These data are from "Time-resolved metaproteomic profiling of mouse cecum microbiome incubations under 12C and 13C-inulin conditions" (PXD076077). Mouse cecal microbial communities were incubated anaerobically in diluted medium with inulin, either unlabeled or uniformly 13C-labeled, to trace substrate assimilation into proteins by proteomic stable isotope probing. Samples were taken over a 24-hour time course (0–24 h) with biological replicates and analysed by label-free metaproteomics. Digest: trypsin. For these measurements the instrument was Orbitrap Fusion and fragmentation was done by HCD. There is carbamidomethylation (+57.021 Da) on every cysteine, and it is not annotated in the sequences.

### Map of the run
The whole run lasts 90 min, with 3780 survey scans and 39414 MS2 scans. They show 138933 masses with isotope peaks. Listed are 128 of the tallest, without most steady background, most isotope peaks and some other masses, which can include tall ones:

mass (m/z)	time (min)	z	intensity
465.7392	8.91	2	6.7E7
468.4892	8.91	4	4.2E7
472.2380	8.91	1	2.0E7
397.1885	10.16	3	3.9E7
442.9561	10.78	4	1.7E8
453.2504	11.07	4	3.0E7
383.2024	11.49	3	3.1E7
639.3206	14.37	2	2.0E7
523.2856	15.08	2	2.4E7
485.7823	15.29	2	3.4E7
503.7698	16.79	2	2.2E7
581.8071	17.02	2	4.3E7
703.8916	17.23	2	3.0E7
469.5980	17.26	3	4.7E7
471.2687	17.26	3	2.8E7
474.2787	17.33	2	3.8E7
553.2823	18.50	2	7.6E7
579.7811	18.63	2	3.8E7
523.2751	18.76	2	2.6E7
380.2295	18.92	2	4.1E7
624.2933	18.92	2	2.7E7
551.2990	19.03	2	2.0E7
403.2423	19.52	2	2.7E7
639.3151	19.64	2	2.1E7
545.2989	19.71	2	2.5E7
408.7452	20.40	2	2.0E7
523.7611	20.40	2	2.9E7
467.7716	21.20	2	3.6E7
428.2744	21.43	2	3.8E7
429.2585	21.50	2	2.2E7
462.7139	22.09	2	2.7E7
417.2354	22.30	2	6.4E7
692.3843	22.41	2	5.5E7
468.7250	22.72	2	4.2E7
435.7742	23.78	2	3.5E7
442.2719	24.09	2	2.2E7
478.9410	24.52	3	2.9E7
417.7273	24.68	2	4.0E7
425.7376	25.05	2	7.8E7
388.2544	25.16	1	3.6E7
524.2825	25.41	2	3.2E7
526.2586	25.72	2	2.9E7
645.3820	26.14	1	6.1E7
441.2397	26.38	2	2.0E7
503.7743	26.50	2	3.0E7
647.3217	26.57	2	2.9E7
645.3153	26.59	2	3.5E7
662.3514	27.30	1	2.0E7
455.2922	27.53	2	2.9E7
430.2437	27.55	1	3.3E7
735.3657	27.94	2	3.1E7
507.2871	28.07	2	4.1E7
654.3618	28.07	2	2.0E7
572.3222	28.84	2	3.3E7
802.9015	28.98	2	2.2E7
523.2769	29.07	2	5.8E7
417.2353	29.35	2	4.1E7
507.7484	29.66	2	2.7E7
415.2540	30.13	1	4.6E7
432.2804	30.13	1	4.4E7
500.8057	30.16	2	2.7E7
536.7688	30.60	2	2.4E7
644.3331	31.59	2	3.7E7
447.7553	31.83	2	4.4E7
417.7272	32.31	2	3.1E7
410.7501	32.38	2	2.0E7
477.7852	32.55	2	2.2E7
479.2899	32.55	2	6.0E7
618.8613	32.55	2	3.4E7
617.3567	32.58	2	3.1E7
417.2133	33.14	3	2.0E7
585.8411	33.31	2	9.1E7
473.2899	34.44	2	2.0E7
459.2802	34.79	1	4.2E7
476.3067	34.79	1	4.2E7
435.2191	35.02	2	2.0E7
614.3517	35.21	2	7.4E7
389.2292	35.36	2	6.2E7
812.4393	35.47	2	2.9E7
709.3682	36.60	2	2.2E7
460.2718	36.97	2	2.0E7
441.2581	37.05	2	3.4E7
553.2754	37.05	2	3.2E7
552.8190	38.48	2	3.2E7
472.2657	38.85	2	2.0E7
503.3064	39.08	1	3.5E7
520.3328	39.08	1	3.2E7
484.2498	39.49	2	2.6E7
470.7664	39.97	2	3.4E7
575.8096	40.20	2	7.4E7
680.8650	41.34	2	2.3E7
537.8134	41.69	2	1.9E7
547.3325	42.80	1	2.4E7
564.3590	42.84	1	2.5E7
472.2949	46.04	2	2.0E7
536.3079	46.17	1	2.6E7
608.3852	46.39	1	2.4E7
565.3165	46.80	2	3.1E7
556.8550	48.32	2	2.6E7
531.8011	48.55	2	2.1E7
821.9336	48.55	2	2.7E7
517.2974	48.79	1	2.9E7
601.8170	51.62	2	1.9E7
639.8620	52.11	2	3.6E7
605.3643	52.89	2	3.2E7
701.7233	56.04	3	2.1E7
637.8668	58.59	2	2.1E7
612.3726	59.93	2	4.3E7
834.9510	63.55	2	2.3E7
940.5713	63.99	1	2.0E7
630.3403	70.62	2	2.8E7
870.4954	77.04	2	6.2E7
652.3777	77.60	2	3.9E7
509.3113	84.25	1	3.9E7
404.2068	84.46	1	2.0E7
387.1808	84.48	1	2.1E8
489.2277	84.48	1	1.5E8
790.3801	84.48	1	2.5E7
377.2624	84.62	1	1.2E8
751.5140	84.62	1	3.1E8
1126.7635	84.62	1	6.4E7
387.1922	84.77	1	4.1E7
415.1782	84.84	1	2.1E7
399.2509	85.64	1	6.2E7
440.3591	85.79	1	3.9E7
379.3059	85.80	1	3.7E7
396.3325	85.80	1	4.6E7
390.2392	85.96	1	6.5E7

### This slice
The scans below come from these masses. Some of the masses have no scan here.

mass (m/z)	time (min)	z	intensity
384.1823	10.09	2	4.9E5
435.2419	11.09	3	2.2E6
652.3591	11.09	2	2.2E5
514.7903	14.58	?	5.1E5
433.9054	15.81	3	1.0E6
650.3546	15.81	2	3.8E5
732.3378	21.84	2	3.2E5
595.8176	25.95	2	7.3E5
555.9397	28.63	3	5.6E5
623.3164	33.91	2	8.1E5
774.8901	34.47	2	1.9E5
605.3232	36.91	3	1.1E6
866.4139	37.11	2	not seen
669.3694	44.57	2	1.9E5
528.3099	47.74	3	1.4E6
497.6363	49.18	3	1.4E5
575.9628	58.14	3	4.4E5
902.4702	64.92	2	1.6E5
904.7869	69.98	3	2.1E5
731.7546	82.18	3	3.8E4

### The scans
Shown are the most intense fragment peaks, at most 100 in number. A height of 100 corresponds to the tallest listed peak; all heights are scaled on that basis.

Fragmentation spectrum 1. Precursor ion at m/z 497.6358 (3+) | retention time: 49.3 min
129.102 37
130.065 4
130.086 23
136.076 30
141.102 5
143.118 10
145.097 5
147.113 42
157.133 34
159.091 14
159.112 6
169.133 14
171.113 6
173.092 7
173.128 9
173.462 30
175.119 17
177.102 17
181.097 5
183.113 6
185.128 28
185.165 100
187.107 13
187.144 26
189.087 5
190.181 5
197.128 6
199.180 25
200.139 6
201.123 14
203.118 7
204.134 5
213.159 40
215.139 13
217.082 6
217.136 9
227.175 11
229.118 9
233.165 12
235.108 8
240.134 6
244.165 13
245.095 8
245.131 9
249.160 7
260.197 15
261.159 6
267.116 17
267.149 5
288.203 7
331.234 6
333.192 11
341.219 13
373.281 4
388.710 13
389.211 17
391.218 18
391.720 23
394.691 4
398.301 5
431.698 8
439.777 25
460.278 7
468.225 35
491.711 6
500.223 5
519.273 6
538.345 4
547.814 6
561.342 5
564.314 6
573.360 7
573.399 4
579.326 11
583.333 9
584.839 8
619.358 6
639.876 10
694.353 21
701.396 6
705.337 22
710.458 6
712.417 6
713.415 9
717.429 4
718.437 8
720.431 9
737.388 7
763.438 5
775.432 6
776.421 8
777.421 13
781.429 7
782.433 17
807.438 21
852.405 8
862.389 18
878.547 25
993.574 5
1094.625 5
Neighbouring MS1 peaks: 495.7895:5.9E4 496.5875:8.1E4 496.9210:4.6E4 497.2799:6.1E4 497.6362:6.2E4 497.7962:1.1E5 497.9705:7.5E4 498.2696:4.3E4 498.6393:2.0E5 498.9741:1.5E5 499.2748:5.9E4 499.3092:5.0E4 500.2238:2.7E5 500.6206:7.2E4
Possible identities:
1. VLIATDPAHSLLIK - 0.99
Assignments:
- y1, 147.113
- y2, 260.197
- y3, 373.281
- y3++, 187.144
- y5, 573.399
- y6, 710.458
- y8, 878.547
- y8++, 439.777
- y9, 993.574
- y10, 1094.625
- y10++, 547.814
- y11++, 583.333
- y12++, 639.876
- b2, 213.159
- y1-H2O, 129.102
- y1-NH3, 130.086
- b8-H2O, 763.438
- a2, 185.165
- int(PAHSLL), 619.358

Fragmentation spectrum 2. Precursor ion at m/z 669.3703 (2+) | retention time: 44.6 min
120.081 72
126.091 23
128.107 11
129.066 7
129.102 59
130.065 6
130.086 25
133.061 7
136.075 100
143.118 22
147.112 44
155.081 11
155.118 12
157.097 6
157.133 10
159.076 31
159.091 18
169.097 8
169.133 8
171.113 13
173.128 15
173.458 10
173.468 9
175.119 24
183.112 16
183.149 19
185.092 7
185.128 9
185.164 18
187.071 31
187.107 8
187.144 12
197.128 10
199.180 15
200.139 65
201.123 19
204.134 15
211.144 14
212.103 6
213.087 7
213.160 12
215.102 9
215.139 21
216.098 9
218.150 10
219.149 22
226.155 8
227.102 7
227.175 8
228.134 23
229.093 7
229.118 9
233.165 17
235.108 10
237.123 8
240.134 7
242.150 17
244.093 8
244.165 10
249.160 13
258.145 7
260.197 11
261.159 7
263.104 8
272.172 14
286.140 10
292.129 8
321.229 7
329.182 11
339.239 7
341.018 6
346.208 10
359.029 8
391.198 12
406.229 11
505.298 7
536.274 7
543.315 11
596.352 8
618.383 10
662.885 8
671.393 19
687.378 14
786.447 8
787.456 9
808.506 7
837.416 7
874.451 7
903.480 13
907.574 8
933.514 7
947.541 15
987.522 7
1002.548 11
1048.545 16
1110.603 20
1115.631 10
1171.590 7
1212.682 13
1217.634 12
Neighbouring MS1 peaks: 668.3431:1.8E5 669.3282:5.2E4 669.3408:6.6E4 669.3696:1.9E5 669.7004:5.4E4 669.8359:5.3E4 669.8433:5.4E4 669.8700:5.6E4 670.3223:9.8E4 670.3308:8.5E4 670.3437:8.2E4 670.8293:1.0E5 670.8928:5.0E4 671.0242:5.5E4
Possible identities:
1. NLYETVIVTSAK - 0.99
Assignments:
- y1, 147.112
- y2, 218.150
- y4, 406.229
- y5, 505.298
- y6, 618.383
- y9, 947.541
- y10, 1110.603
- b2, 228.134
- b3, 391.198
- y1-H2O, 129.102
- y1-NH3, 130.086
- y2-NH3, 201.123
- a2, 200.139
- immonium Y, 136.075

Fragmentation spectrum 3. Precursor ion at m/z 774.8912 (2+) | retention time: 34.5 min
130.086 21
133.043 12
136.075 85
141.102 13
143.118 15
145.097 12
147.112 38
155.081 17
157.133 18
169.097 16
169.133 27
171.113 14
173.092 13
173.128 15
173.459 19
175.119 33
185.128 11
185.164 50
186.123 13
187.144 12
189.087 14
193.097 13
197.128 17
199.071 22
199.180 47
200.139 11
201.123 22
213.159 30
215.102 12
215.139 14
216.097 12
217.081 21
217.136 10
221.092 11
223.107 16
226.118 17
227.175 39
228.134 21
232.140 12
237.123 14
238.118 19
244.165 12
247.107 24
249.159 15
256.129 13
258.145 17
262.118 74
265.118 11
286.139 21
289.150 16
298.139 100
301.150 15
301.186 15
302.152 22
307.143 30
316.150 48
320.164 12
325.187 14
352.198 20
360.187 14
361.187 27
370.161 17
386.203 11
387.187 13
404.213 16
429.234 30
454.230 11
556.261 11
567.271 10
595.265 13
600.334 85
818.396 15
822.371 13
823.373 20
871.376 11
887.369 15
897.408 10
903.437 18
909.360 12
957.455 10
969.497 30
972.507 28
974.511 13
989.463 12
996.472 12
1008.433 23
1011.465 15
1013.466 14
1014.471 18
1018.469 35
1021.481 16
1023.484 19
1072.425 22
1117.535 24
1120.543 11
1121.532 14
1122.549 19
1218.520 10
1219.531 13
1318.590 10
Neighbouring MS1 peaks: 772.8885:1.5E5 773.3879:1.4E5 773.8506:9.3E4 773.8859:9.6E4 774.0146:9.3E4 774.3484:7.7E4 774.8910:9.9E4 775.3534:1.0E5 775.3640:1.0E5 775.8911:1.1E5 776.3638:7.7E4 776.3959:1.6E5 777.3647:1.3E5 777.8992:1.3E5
Possible identities:
1. DTVLVDSTDPVQEK selected as M+3 - 0.99
Assignments:
- y1, 147.112
- y3, 404.213
- y5, 600.334
- y8, 903.437
- y9, 1018.469
- y10, 1117.535
- b2, 217.081
- b3, 316.150
- b4, 429.234
- y1-NH3, 130.086
- y2-H2O, 258.145
- y3-H2O, 386.203
- y3-NH3, 387.187
- b2-H2O, 199.071
- b3-H2O, 298.139
- a2, 189.087
- int(PVQ), 325.187
- int(PVQE), 454.230

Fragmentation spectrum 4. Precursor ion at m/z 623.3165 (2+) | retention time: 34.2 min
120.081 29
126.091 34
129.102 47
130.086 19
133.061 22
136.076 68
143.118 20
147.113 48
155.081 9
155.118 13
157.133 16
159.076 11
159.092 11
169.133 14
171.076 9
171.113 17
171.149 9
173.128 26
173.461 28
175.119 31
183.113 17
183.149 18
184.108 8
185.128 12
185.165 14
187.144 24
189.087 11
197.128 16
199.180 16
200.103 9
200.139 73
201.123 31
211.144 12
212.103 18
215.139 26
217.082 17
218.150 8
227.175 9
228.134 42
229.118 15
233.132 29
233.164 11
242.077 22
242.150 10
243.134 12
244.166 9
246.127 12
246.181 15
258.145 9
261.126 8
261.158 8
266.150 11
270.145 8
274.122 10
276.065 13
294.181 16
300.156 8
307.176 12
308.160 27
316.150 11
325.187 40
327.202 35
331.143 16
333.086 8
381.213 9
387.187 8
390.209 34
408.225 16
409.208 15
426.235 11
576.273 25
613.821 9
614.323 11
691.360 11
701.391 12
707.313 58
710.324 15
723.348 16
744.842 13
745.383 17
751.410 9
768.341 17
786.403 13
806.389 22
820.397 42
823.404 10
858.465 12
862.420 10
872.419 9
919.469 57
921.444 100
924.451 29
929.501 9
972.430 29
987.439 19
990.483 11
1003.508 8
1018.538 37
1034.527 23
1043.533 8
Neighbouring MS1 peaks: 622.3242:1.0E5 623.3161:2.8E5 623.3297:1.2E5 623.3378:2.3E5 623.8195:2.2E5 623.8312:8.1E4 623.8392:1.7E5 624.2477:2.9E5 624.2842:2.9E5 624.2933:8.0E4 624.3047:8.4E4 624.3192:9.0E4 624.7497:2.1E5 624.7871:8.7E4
Possible identities:
1. NPITIMADSGAR - 0.99
Assignments:
- y1, 175.119
- y4, 390.209
- y6, 576.273
- y7, 707.313
- y8, 820.397
- y9, 921.444
- y10, 1034.527
- b2, 212.103
- b3, 325.187
- b4, 426.235
- b3-H2O, 307.176
- b3-NH3, 308.160
- b4-H2O, 408.225
- b4-NH3, 409.208
- a2, 184.108

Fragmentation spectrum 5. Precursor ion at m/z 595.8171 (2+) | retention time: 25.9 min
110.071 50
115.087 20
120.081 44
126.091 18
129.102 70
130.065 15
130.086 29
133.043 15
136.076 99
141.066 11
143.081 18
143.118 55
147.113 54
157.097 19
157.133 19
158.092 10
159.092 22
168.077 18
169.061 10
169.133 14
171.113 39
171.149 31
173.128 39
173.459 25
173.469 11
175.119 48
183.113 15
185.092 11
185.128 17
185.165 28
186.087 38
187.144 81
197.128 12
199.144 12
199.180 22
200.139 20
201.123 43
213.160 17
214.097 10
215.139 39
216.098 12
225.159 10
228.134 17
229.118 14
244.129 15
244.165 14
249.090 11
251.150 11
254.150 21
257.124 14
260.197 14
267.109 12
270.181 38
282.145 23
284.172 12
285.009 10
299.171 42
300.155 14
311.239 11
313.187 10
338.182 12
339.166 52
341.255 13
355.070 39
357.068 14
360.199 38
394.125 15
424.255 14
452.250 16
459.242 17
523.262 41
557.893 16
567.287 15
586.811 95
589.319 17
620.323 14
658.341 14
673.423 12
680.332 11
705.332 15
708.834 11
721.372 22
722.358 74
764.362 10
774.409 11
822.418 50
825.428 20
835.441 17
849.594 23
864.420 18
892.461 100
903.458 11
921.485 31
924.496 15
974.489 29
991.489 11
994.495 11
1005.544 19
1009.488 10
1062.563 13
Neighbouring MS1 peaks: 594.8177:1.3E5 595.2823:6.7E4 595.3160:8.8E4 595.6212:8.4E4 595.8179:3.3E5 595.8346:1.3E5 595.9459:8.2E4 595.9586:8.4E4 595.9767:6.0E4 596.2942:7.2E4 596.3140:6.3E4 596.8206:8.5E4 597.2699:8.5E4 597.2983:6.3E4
Possible identities:
1. QGIGLQAYGQR - 0.99
Assignments:
- y1, 175.119
- y3, 360.199
- y4, 523.262
- y6, 722.358
- y7, 835.441
- y8, 892.461
- y9, 1005.544
- y10, 1062.563
- b2, 186.087
- b3, 299.171
- y6-NH3, 705.332
- b2-H2O, 168.077
- b2-NH3, 169.061
- b3-NH3, 282.145
- b4-H2O, 338.182
- b4-NH3, 339.166
- b5-NH3, 452.250
- a2, 158.092
- parent-H2O++, 586.811
- int(GIG), 228.134
- int(LQA), 313.187
- immonium Y, 136.076

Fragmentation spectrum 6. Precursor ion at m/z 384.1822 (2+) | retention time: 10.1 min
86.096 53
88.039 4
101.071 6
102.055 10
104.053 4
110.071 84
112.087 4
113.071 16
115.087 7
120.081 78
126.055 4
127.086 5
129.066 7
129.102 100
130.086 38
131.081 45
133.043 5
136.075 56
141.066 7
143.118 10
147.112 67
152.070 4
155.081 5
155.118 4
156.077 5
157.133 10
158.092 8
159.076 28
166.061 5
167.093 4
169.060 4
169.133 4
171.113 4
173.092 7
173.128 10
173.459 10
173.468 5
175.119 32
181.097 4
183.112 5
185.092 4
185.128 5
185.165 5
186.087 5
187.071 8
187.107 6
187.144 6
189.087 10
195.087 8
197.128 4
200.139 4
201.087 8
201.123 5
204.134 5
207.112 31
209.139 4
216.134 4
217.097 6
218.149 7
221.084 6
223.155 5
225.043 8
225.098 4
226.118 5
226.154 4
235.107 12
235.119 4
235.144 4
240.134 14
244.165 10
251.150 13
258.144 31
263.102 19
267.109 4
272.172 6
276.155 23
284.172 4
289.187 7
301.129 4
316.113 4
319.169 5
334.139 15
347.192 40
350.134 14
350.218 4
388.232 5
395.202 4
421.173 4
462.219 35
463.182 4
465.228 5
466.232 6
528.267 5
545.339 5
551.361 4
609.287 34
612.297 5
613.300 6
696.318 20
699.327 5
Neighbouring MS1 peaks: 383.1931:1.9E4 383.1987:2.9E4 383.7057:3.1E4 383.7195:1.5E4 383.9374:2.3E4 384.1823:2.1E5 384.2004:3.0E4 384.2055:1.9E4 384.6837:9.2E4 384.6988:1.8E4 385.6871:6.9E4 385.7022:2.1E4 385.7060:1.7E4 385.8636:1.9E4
Possible identities:
1. ASFDAEK - 0.99
Assignments:
- y1, 147.112
- y2, 276.155
- y3, 347.192
- y4, 462.219
- y5, 609.287
- y6, 696.318
- b2, 159.076
- b4, 421.173
- y1-H2O, 129.102
- y1-NH3, 130.086
- y2-H2O, 258.144
- b2-H2O, 141.066
- a2, 131.081
- int(DAE), 316.113
- int(FDA), 334.139
- int(SFD), 350.134
- int(FDAE), 463.182
- immonium D, 88.039
- immonium E, 102.055
- immonium F, 120.081

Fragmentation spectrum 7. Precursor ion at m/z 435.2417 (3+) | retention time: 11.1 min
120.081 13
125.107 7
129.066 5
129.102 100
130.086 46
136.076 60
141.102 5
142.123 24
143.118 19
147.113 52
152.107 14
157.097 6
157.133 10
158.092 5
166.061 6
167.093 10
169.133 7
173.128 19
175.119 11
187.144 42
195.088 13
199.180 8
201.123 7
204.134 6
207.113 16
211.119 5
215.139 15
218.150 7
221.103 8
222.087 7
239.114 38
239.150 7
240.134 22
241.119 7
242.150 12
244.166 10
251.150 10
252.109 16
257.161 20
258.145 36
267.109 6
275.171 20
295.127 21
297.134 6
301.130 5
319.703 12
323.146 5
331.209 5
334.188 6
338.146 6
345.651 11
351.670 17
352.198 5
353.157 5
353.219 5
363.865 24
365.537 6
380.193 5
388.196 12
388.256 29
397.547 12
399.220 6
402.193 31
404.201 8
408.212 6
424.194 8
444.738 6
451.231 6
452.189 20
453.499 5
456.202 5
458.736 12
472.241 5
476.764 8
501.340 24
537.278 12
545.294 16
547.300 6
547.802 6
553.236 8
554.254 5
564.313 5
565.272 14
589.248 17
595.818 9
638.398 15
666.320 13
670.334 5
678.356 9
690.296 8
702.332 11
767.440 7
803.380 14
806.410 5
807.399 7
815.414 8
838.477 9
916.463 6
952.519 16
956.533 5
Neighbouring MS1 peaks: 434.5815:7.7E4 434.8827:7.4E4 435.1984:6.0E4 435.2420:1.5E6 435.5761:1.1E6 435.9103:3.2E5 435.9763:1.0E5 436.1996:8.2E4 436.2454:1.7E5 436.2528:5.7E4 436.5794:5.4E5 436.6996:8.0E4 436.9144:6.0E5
Possible identities:
1. LTHNAEHLLQK - 0.99
Assignments:
- y1, 147.113
- y2, 275.171
- y3, 388.256
- y4, 501.340
- y5, 638.398
- y5++, 319.703
- y6, 767.440
- y7, 838.477
- y8, 952.519
- y8++, 476.764
- y9++, 545.294
- y9+++, 363.865
- y10++, 595.818
- y10+++, 397.547
- b2, 215.139
- b3, 352.198
- b5, 537.278
- b6, 666.320
- b7, 803.380
- b7++, 402.193
- b8, 916.463
- b8++, 458.736
- y1-H2O, 129.102
- y1-NH3, 130.086
- y2-H2O, 257.161
- y2-NH3, 258.145
- b3-H2O, 334.188
- a2, 187.144
- int(HNA), 323.146
- int(AEH), 338.146
- int(THN), 353.157
- int(EHL), 380.193
- int(THNA), 424.194
- int(AEHL), 451.231
- int(HNAE), 452.189

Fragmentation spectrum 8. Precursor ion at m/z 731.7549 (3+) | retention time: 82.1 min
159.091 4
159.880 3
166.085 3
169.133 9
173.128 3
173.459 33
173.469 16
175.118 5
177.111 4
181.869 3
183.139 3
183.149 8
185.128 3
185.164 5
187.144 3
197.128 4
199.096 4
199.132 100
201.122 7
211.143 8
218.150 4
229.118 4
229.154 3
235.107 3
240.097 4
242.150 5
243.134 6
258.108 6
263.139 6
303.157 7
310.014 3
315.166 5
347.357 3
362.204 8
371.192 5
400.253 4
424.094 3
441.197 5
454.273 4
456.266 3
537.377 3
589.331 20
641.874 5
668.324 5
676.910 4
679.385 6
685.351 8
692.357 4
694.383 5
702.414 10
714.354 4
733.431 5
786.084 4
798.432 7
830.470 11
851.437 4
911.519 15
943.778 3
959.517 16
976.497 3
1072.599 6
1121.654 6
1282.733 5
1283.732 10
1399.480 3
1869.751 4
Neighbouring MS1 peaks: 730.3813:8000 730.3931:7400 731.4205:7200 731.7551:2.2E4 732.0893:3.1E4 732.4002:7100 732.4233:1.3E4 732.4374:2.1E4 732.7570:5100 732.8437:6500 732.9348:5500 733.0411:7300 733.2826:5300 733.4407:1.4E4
Possible identities:
1. ISNIQEILPILEQLVQTGGK - 0.99
Assignments:
- y4, 362.204
- y6, 589.331
- y7, 702.414
- y8, 830.470
- y9, 959.517
- y10, 1072.599
- y12, 1282.733
- y12++, 641.874
- b2, 201.122
- b3, 315.166
- b6, 685.351
- b7, 798.432
- b8, 911.519
- b10, 1121.654
- b6-NH3, 668.324
- a2, 173.128
- int(IQE), 371.192

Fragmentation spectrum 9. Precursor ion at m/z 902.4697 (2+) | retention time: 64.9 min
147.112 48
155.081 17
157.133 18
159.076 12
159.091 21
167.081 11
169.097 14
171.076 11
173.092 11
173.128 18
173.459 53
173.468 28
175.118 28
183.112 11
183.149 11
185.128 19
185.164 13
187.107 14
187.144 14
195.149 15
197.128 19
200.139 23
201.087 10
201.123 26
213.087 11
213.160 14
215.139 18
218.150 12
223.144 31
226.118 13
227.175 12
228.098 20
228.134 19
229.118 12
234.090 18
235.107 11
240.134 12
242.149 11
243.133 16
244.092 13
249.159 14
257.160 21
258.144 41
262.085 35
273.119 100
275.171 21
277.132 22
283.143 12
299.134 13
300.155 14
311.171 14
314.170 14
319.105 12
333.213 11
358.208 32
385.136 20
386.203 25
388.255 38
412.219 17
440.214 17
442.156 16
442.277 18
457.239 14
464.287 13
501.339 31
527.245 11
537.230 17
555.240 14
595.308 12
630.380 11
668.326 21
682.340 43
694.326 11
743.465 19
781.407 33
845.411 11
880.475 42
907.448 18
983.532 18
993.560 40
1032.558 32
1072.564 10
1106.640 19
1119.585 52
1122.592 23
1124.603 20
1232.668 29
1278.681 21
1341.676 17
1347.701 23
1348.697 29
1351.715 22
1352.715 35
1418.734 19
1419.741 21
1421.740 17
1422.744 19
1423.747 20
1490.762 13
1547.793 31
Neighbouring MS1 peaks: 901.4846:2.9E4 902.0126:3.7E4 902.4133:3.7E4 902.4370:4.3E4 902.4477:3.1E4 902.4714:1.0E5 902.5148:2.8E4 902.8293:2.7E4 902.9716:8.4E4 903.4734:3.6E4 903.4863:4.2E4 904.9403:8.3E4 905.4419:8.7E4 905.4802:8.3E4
Possible identities:
1. TGNLADLSSSDLELLQK - 0.99
Assignments:
- y1, 147.112
- y2, 275.171
- y3, 388.255
- y4, 501.339
- y5, 630.380
- y6, 743.465
- y9, 1032.558
- y10, 1119.585
- y11, 1232.668
- y12, 1347.701
- y13, 1418.734
- b2, 159.076
- b3, 273.119
- b4, 386.203
- b5, 457.239
- y2-H2O, 257.160
- y2-NH3, 258.144
- b5-NH3, 440.214
- b6-NH3, 555.240
- b7-NH3, 668.326
- a4, 358.208
- int(LAD), 300.155
- y12 M+1, 1348.697
- y13 M+1, 1419.741

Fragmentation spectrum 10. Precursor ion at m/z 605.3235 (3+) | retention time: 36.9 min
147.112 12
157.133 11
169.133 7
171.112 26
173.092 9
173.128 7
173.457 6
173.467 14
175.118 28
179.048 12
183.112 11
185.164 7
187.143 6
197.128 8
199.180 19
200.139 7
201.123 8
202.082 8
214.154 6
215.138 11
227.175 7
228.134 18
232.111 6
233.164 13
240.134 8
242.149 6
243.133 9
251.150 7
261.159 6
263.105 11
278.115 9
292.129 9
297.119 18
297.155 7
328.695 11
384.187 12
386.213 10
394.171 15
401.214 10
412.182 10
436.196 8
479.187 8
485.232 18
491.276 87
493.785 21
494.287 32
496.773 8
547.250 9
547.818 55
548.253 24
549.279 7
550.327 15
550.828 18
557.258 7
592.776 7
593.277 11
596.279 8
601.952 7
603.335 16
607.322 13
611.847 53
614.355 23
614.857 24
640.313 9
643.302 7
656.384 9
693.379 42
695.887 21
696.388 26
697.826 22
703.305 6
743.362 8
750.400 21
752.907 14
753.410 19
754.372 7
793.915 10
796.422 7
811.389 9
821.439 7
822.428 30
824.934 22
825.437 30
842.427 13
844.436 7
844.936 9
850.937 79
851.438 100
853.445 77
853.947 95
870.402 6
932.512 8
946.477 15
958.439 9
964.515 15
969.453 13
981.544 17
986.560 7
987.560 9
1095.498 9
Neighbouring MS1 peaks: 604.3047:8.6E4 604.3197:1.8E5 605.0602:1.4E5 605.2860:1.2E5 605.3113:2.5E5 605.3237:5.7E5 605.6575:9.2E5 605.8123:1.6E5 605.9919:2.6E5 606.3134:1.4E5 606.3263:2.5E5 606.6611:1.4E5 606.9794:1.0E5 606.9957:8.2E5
Possible identities:
1. IGGSNYQIPVEVRPER - 0.99
Assignments:
- y1, 175.118
- y3, 401.214
- y5, 656.384
- y5++, 328.695
- y8, 981.544
- y8++, 491.276
- y9++, 547.818
- y10++, 611.847
- y11++, 693.379
- y12++, 750.400
- y13++, 793.915
- y14++, 822.428
- y15++, 850.937
- b2, 171.112
- b3, 228.134
- y3-NH3, 384.187
- y8-NH3, 964.515
- y10-NH3++, 603.335
- y15-NH3++, 842.427
- b4-H2O, 297.155
- b5-NH3, 412.182
- b7-NH3, 703.305
- a3, 200.139
- int(GGS), 202.082
- y15++ M+1, 851.438

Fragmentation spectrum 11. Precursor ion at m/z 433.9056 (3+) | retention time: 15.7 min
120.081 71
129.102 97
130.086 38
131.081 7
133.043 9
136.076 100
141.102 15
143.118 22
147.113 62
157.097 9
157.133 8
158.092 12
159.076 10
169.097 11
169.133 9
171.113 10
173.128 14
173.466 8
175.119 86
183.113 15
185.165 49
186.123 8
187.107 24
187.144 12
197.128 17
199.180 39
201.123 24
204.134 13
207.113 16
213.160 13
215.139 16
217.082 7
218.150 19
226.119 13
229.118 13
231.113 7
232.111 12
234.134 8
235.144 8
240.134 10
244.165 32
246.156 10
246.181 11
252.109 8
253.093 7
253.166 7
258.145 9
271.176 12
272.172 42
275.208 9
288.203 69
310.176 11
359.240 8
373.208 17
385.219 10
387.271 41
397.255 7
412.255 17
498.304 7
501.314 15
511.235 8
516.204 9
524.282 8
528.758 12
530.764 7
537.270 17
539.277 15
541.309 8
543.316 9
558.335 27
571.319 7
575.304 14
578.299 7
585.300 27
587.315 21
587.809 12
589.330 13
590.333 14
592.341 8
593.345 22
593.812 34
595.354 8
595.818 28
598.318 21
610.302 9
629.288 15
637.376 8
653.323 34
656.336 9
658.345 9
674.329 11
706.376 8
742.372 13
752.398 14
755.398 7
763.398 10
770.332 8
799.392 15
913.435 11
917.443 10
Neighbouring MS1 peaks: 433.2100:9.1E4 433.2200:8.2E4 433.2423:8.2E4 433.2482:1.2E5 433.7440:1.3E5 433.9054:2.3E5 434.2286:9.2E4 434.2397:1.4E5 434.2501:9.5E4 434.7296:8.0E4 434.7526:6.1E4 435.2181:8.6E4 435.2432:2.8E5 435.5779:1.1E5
Possible identities:
1. IIRDEDGNVLR - 0.99
Assignments:
- y1, 175.119
- y2, 288.203
- y3, 387.271
- y4, 501.314
- y5, 558.335
- y9++, 537.270
- y10++, 593.812
- b4, 498.304
- b6, 742.372
- b7, 799.392
- b8, 913.435
- y1-NH3, 158.092
- y2-NH3, 271.176
- y5-NH3, 541.309
- y6-NH3, 656.336
- y9-NH3++, 528.758
- y10-NH3++, 585.300
- a2, 199.180
- int(IRD), 385.219
- int(RDED), 516.204

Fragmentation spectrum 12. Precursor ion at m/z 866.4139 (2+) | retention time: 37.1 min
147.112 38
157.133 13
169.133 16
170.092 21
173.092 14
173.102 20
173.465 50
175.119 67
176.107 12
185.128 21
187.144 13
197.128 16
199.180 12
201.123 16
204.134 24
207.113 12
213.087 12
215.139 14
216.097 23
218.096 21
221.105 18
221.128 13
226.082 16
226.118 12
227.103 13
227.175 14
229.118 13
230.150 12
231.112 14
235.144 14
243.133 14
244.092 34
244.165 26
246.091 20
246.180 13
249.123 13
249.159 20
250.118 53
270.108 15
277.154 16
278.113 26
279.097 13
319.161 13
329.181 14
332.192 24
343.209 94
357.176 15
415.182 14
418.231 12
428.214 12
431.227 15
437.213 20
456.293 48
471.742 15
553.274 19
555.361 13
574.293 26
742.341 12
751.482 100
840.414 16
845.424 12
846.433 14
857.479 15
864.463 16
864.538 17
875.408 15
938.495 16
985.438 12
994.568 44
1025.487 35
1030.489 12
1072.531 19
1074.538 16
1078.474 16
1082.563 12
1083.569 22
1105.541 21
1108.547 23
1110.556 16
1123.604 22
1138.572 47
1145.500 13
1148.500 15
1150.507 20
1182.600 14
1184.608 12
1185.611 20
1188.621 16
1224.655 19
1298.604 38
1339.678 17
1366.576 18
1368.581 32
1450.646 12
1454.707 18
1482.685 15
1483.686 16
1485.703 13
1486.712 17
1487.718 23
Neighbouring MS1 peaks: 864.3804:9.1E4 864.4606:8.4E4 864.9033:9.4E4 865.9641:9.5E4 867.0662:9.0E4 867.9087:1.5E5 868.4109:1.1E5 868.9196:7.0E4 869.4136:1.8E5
Possible identities:
1. NYDDTENEPVVLPAR - 0.99
Assignments:
- y1, 175.119
- y3, 343.209
- y4, 456.293
- y5, 555.361
- y7, 751.482
- y9, 994.568
- y10, 1123.604
- y11, 1224.655
- y12, 1339.678
- y13, 1454.707
- b2, 278.113
- a2, 250.118

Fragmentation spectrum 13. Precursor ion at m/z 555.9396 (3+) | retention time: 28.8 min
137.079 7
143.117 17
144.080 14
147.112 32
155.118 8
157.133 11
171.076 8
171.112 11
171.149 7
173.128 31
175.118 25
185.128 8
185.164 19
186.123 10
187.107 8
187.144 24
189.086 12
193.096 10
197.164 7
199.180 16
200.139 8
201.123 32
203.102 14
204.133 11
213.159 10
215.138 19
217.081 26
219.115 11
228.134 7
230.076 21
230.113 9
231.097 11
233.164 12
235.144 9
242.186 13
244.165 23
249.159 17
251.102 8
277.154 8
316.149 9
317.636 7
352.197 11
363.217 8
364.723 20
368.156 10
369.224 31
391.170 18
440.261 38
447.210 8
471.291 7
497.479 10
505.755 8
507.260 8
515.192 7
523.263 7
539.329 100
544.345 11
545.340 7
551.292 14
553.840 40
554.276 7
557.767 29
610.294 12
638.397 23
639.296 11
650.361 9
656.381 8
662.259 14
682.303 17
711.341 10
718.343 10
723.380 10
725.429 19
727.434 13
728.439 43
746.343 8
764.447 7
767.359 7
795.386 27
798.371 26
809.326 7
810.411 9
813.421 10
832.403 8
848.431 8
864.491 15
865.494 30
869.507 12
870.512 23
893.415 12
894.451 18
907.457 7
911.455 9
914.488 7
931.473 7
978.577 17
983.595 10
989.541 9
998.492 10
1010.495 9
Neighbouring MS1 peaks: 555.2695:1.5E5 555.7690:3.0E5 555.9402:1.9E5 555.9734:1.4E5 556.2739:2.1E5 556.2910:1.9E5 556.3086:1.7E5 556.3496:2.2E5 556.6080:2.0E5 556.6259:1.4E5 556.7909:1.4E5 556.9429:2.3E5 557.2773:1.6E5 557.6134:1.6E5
Possible identities:
1. TEHM(ox)FFEPDRIPK selected as M+3 - 0.80
Assignments:
- y1, 147.112
- y2, 244.165
- y6, 725.429
- y6++, 363.217
- b2, 231.097
- b3, 368.156
- b4, 515.192
- b5, 662.259
- b6, 809.326
- a2, 203.102

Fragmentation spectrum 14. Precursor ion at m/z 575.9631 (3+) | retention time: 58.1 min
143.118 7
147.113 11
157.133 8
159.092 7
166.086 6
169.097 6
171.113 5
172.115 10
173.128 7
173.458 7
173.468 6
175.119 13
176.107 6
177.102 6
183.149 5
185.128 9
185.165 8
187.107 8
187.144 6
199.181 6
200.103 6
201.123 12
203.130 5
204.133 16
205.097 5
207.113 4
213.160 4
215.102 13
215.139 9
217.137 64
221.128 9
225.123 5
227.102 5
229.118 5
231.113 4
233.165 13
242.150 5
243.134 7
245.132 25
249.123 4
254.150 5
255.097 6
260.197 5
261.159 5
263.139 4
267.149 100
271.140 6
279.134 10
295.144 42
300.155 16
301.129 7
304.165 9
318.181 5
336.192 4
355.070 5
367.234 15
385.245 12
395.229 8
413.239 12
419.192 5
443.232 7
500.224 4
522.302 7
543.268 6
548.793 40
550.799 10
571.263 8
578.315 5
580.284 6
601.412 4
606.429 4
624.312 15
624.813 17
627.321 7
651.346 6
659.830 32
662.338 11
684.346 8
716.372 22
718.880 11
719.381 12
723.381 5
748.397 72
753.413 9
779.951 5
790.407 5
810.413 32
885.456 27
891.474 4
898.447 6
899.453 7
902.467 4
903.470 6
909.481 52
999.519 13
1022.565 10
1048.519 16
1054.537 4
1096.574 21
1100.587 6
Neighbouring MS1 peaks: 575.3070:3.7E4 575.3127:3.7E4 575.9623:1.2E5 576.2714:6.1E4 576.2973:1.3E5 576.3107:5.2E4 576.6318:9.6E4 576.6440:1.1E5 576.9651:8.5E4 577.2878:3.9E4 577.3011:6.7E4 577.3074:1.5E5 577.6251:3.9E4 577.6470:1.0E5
Possible identities:
1. FFIAAQYHPEFLSR - 0.99
Assignments:
- y1, 175.119
- y4, 522.302
- y5, 651.346
- y6, 748.397
- y7, 885.456
- y7++, 443.232
- y8, 1048.519
- y10++, 624.312
- y11++, 659.830
- y12++, 716.372
- b2, 295.144
- y9-NH3++, 580.284
- a2, 267.149
- int(AAQ), 271.140
- int(AQYH), 500.224
- y10++ M+1, 624.813

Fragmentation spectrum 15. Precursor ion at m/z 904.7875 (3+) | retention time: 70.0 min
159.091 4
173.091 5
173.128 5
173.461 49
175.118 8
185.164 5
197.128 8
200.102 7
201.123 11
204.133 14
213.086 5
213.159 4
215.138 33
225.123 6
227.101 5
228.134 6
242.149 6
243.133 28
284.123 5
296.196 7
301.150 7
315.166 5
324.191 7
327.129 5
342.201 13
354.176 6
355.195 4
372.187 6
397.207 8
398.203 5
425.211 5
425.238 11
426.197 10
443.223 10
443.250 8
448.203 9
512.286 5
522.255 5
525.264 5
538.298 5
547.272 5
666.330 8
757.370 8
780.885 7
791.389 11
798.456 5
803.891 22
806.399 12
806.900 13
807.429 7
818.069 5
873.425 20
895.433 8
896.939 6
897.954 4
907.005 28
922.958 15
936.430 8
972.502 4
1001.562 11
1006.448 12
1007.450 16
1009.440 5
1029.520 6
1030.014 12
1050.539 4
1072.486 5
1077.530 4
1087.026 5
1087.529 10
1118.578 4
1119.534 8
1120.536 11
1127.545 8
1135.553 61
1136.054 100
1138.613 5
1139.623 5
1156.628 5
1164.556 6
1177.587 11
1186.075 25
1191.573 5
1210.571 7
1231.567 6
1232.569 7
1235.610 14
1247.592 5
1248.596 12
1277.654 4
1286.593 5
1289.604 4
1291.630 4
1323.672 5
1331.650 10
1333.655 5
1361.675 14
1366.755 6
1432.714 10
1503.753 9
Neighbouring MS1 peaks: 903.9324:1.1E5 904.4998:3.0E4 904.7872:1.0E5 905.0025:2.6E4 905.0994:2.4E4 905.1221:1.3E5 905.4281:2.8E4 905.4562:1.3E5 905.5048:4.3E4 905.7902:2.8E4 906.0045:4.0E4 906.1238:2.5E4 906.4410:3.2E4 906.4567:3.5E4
Possible identities:
1. ELVTPDNVVWIDGSEEQIEDLRR - 0.90
Assignments:
- y1, 175.118
- y11, 1331.650
- y11++, 666.330
- y14++, 873.425
- y15++, 922.958
- y17++, 1029.520
- y18++, 1087.026
- y19++, 1135.553
- y20++, 1186.075
- y21++, 1235.610
- b2, 243.133
- b3, 342.201
- b4, 443.250
- b2-H2O, 225.123
- b3-H2O, 324.191
- b4-H2O, 425.238
- a2, 215.138
- int(PDN), 327.129
- int(PDNV), 426.197
- int(PDNVV), 525.264
- immonium W, 159.091
- y17++ M+1, 1030.014
- y18++ M+1, 1087.529
- y19++ M+1, 1136.054

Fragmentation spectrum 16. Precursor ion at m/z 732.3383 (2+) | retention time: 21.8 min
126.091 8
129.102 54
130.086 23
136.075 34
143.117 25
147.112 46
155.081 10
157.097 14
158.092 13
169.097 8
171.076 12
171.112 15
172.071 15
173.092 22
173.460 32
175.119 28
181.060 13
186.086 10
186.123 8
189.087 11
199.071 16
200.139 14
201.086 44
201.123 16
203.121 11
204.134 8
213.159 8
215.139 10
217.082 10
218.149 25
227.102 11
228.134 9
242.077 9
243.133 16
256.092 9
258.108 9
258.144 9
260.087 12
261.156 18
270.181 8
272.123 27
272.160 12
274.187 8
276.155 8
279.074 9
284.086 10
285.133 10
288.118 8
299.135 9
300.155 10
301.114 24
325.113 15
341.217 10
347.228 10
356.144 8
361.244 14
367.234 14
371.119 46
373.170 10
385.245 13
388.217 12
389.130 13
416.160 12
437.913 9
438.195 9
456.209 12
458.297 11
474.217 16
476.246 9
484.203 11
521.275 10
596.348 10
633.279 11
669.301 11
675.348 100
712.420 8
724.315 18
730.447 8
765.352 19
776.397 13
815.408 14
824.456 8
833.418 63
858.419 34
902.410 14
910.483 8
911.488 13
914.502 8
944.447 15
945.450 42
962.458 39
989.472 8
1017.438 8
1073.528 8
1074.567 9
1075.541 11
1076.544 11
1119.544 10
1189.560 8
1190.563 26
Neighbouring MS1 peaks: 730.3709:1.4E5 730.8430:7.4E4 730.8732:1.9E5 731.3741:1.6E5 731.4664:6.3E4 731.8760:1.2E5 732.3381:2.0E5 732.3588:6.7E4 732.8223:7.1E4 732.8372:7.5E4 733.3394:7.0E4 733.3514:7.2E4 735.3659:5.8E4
Possible identities:
1. ESGDLEGTPGCTLK - 0.99
Assignments:
- y1, 147.112
- y3, 361.244
- y4, 521.275
- y6, 675.348
- y7, 776.397
- y8, 833.418
- y9, 962.458
- y10, 1075.541
- y11, 1190.563
- b2, 217.082
- b4, 389.130
- y1-H2O, 129.102
- y1-NH3, 130.086
- y8-H2O, 815.408
- y9-H2O, 944.447
- b2-H2O, 199.071
- b3-H2O, 256.092
- b4-H2O, 371.119
- b5-H2O, 484.203
- a2, 189.087
- int(SGD-H2O), 242.077
- int(SGD), 260.087
- int(EGT), 288.118
- int(LEG), 300.155
- int(SGDL), 373.170
- int(TPGC), 416.160
- y10 M+1, 1076.544

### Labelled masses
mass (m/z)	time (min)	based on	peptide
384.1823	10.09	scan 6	ASFDAEK
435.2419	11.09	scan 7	LTHNAEHLLQK
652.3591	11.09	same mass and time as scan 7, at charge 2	LTHNAEHLLQK
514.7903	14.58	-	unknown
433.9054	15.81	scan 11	IIRDEDGNVLR
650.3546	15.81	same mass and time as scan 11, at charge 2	IIRDEDGNVLR
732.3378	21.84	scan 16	ESGDLEGTPGCTLK
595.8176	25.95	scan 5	QGIGLQAYGQR
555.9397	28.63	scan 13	TEHM(ox)FFEPDRIPK selected as M+3 (uncertain)
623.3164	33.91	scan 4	NPITIMADSGAR
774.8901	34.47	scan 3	DTVLVDSTDPVQEK selected as M+3
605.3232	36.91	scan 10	IGGSNYQIPVEVRPER
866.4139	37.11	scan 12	NYDDTENEPVVLPAR
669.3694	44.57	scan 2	NLYETVIVTSAK
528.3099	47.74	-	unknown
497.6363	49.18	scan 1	VLIATDPAHSLLIK
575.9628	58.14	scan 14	FFIAAQYHPEFLSR
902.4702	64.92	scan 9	TGNLADLSSSDLELLQK
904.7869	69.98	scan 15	ELVTPDNVVWIDGSEEQIEDLRR
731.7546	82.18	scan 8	ISNIQEILPILEQLVQTGGK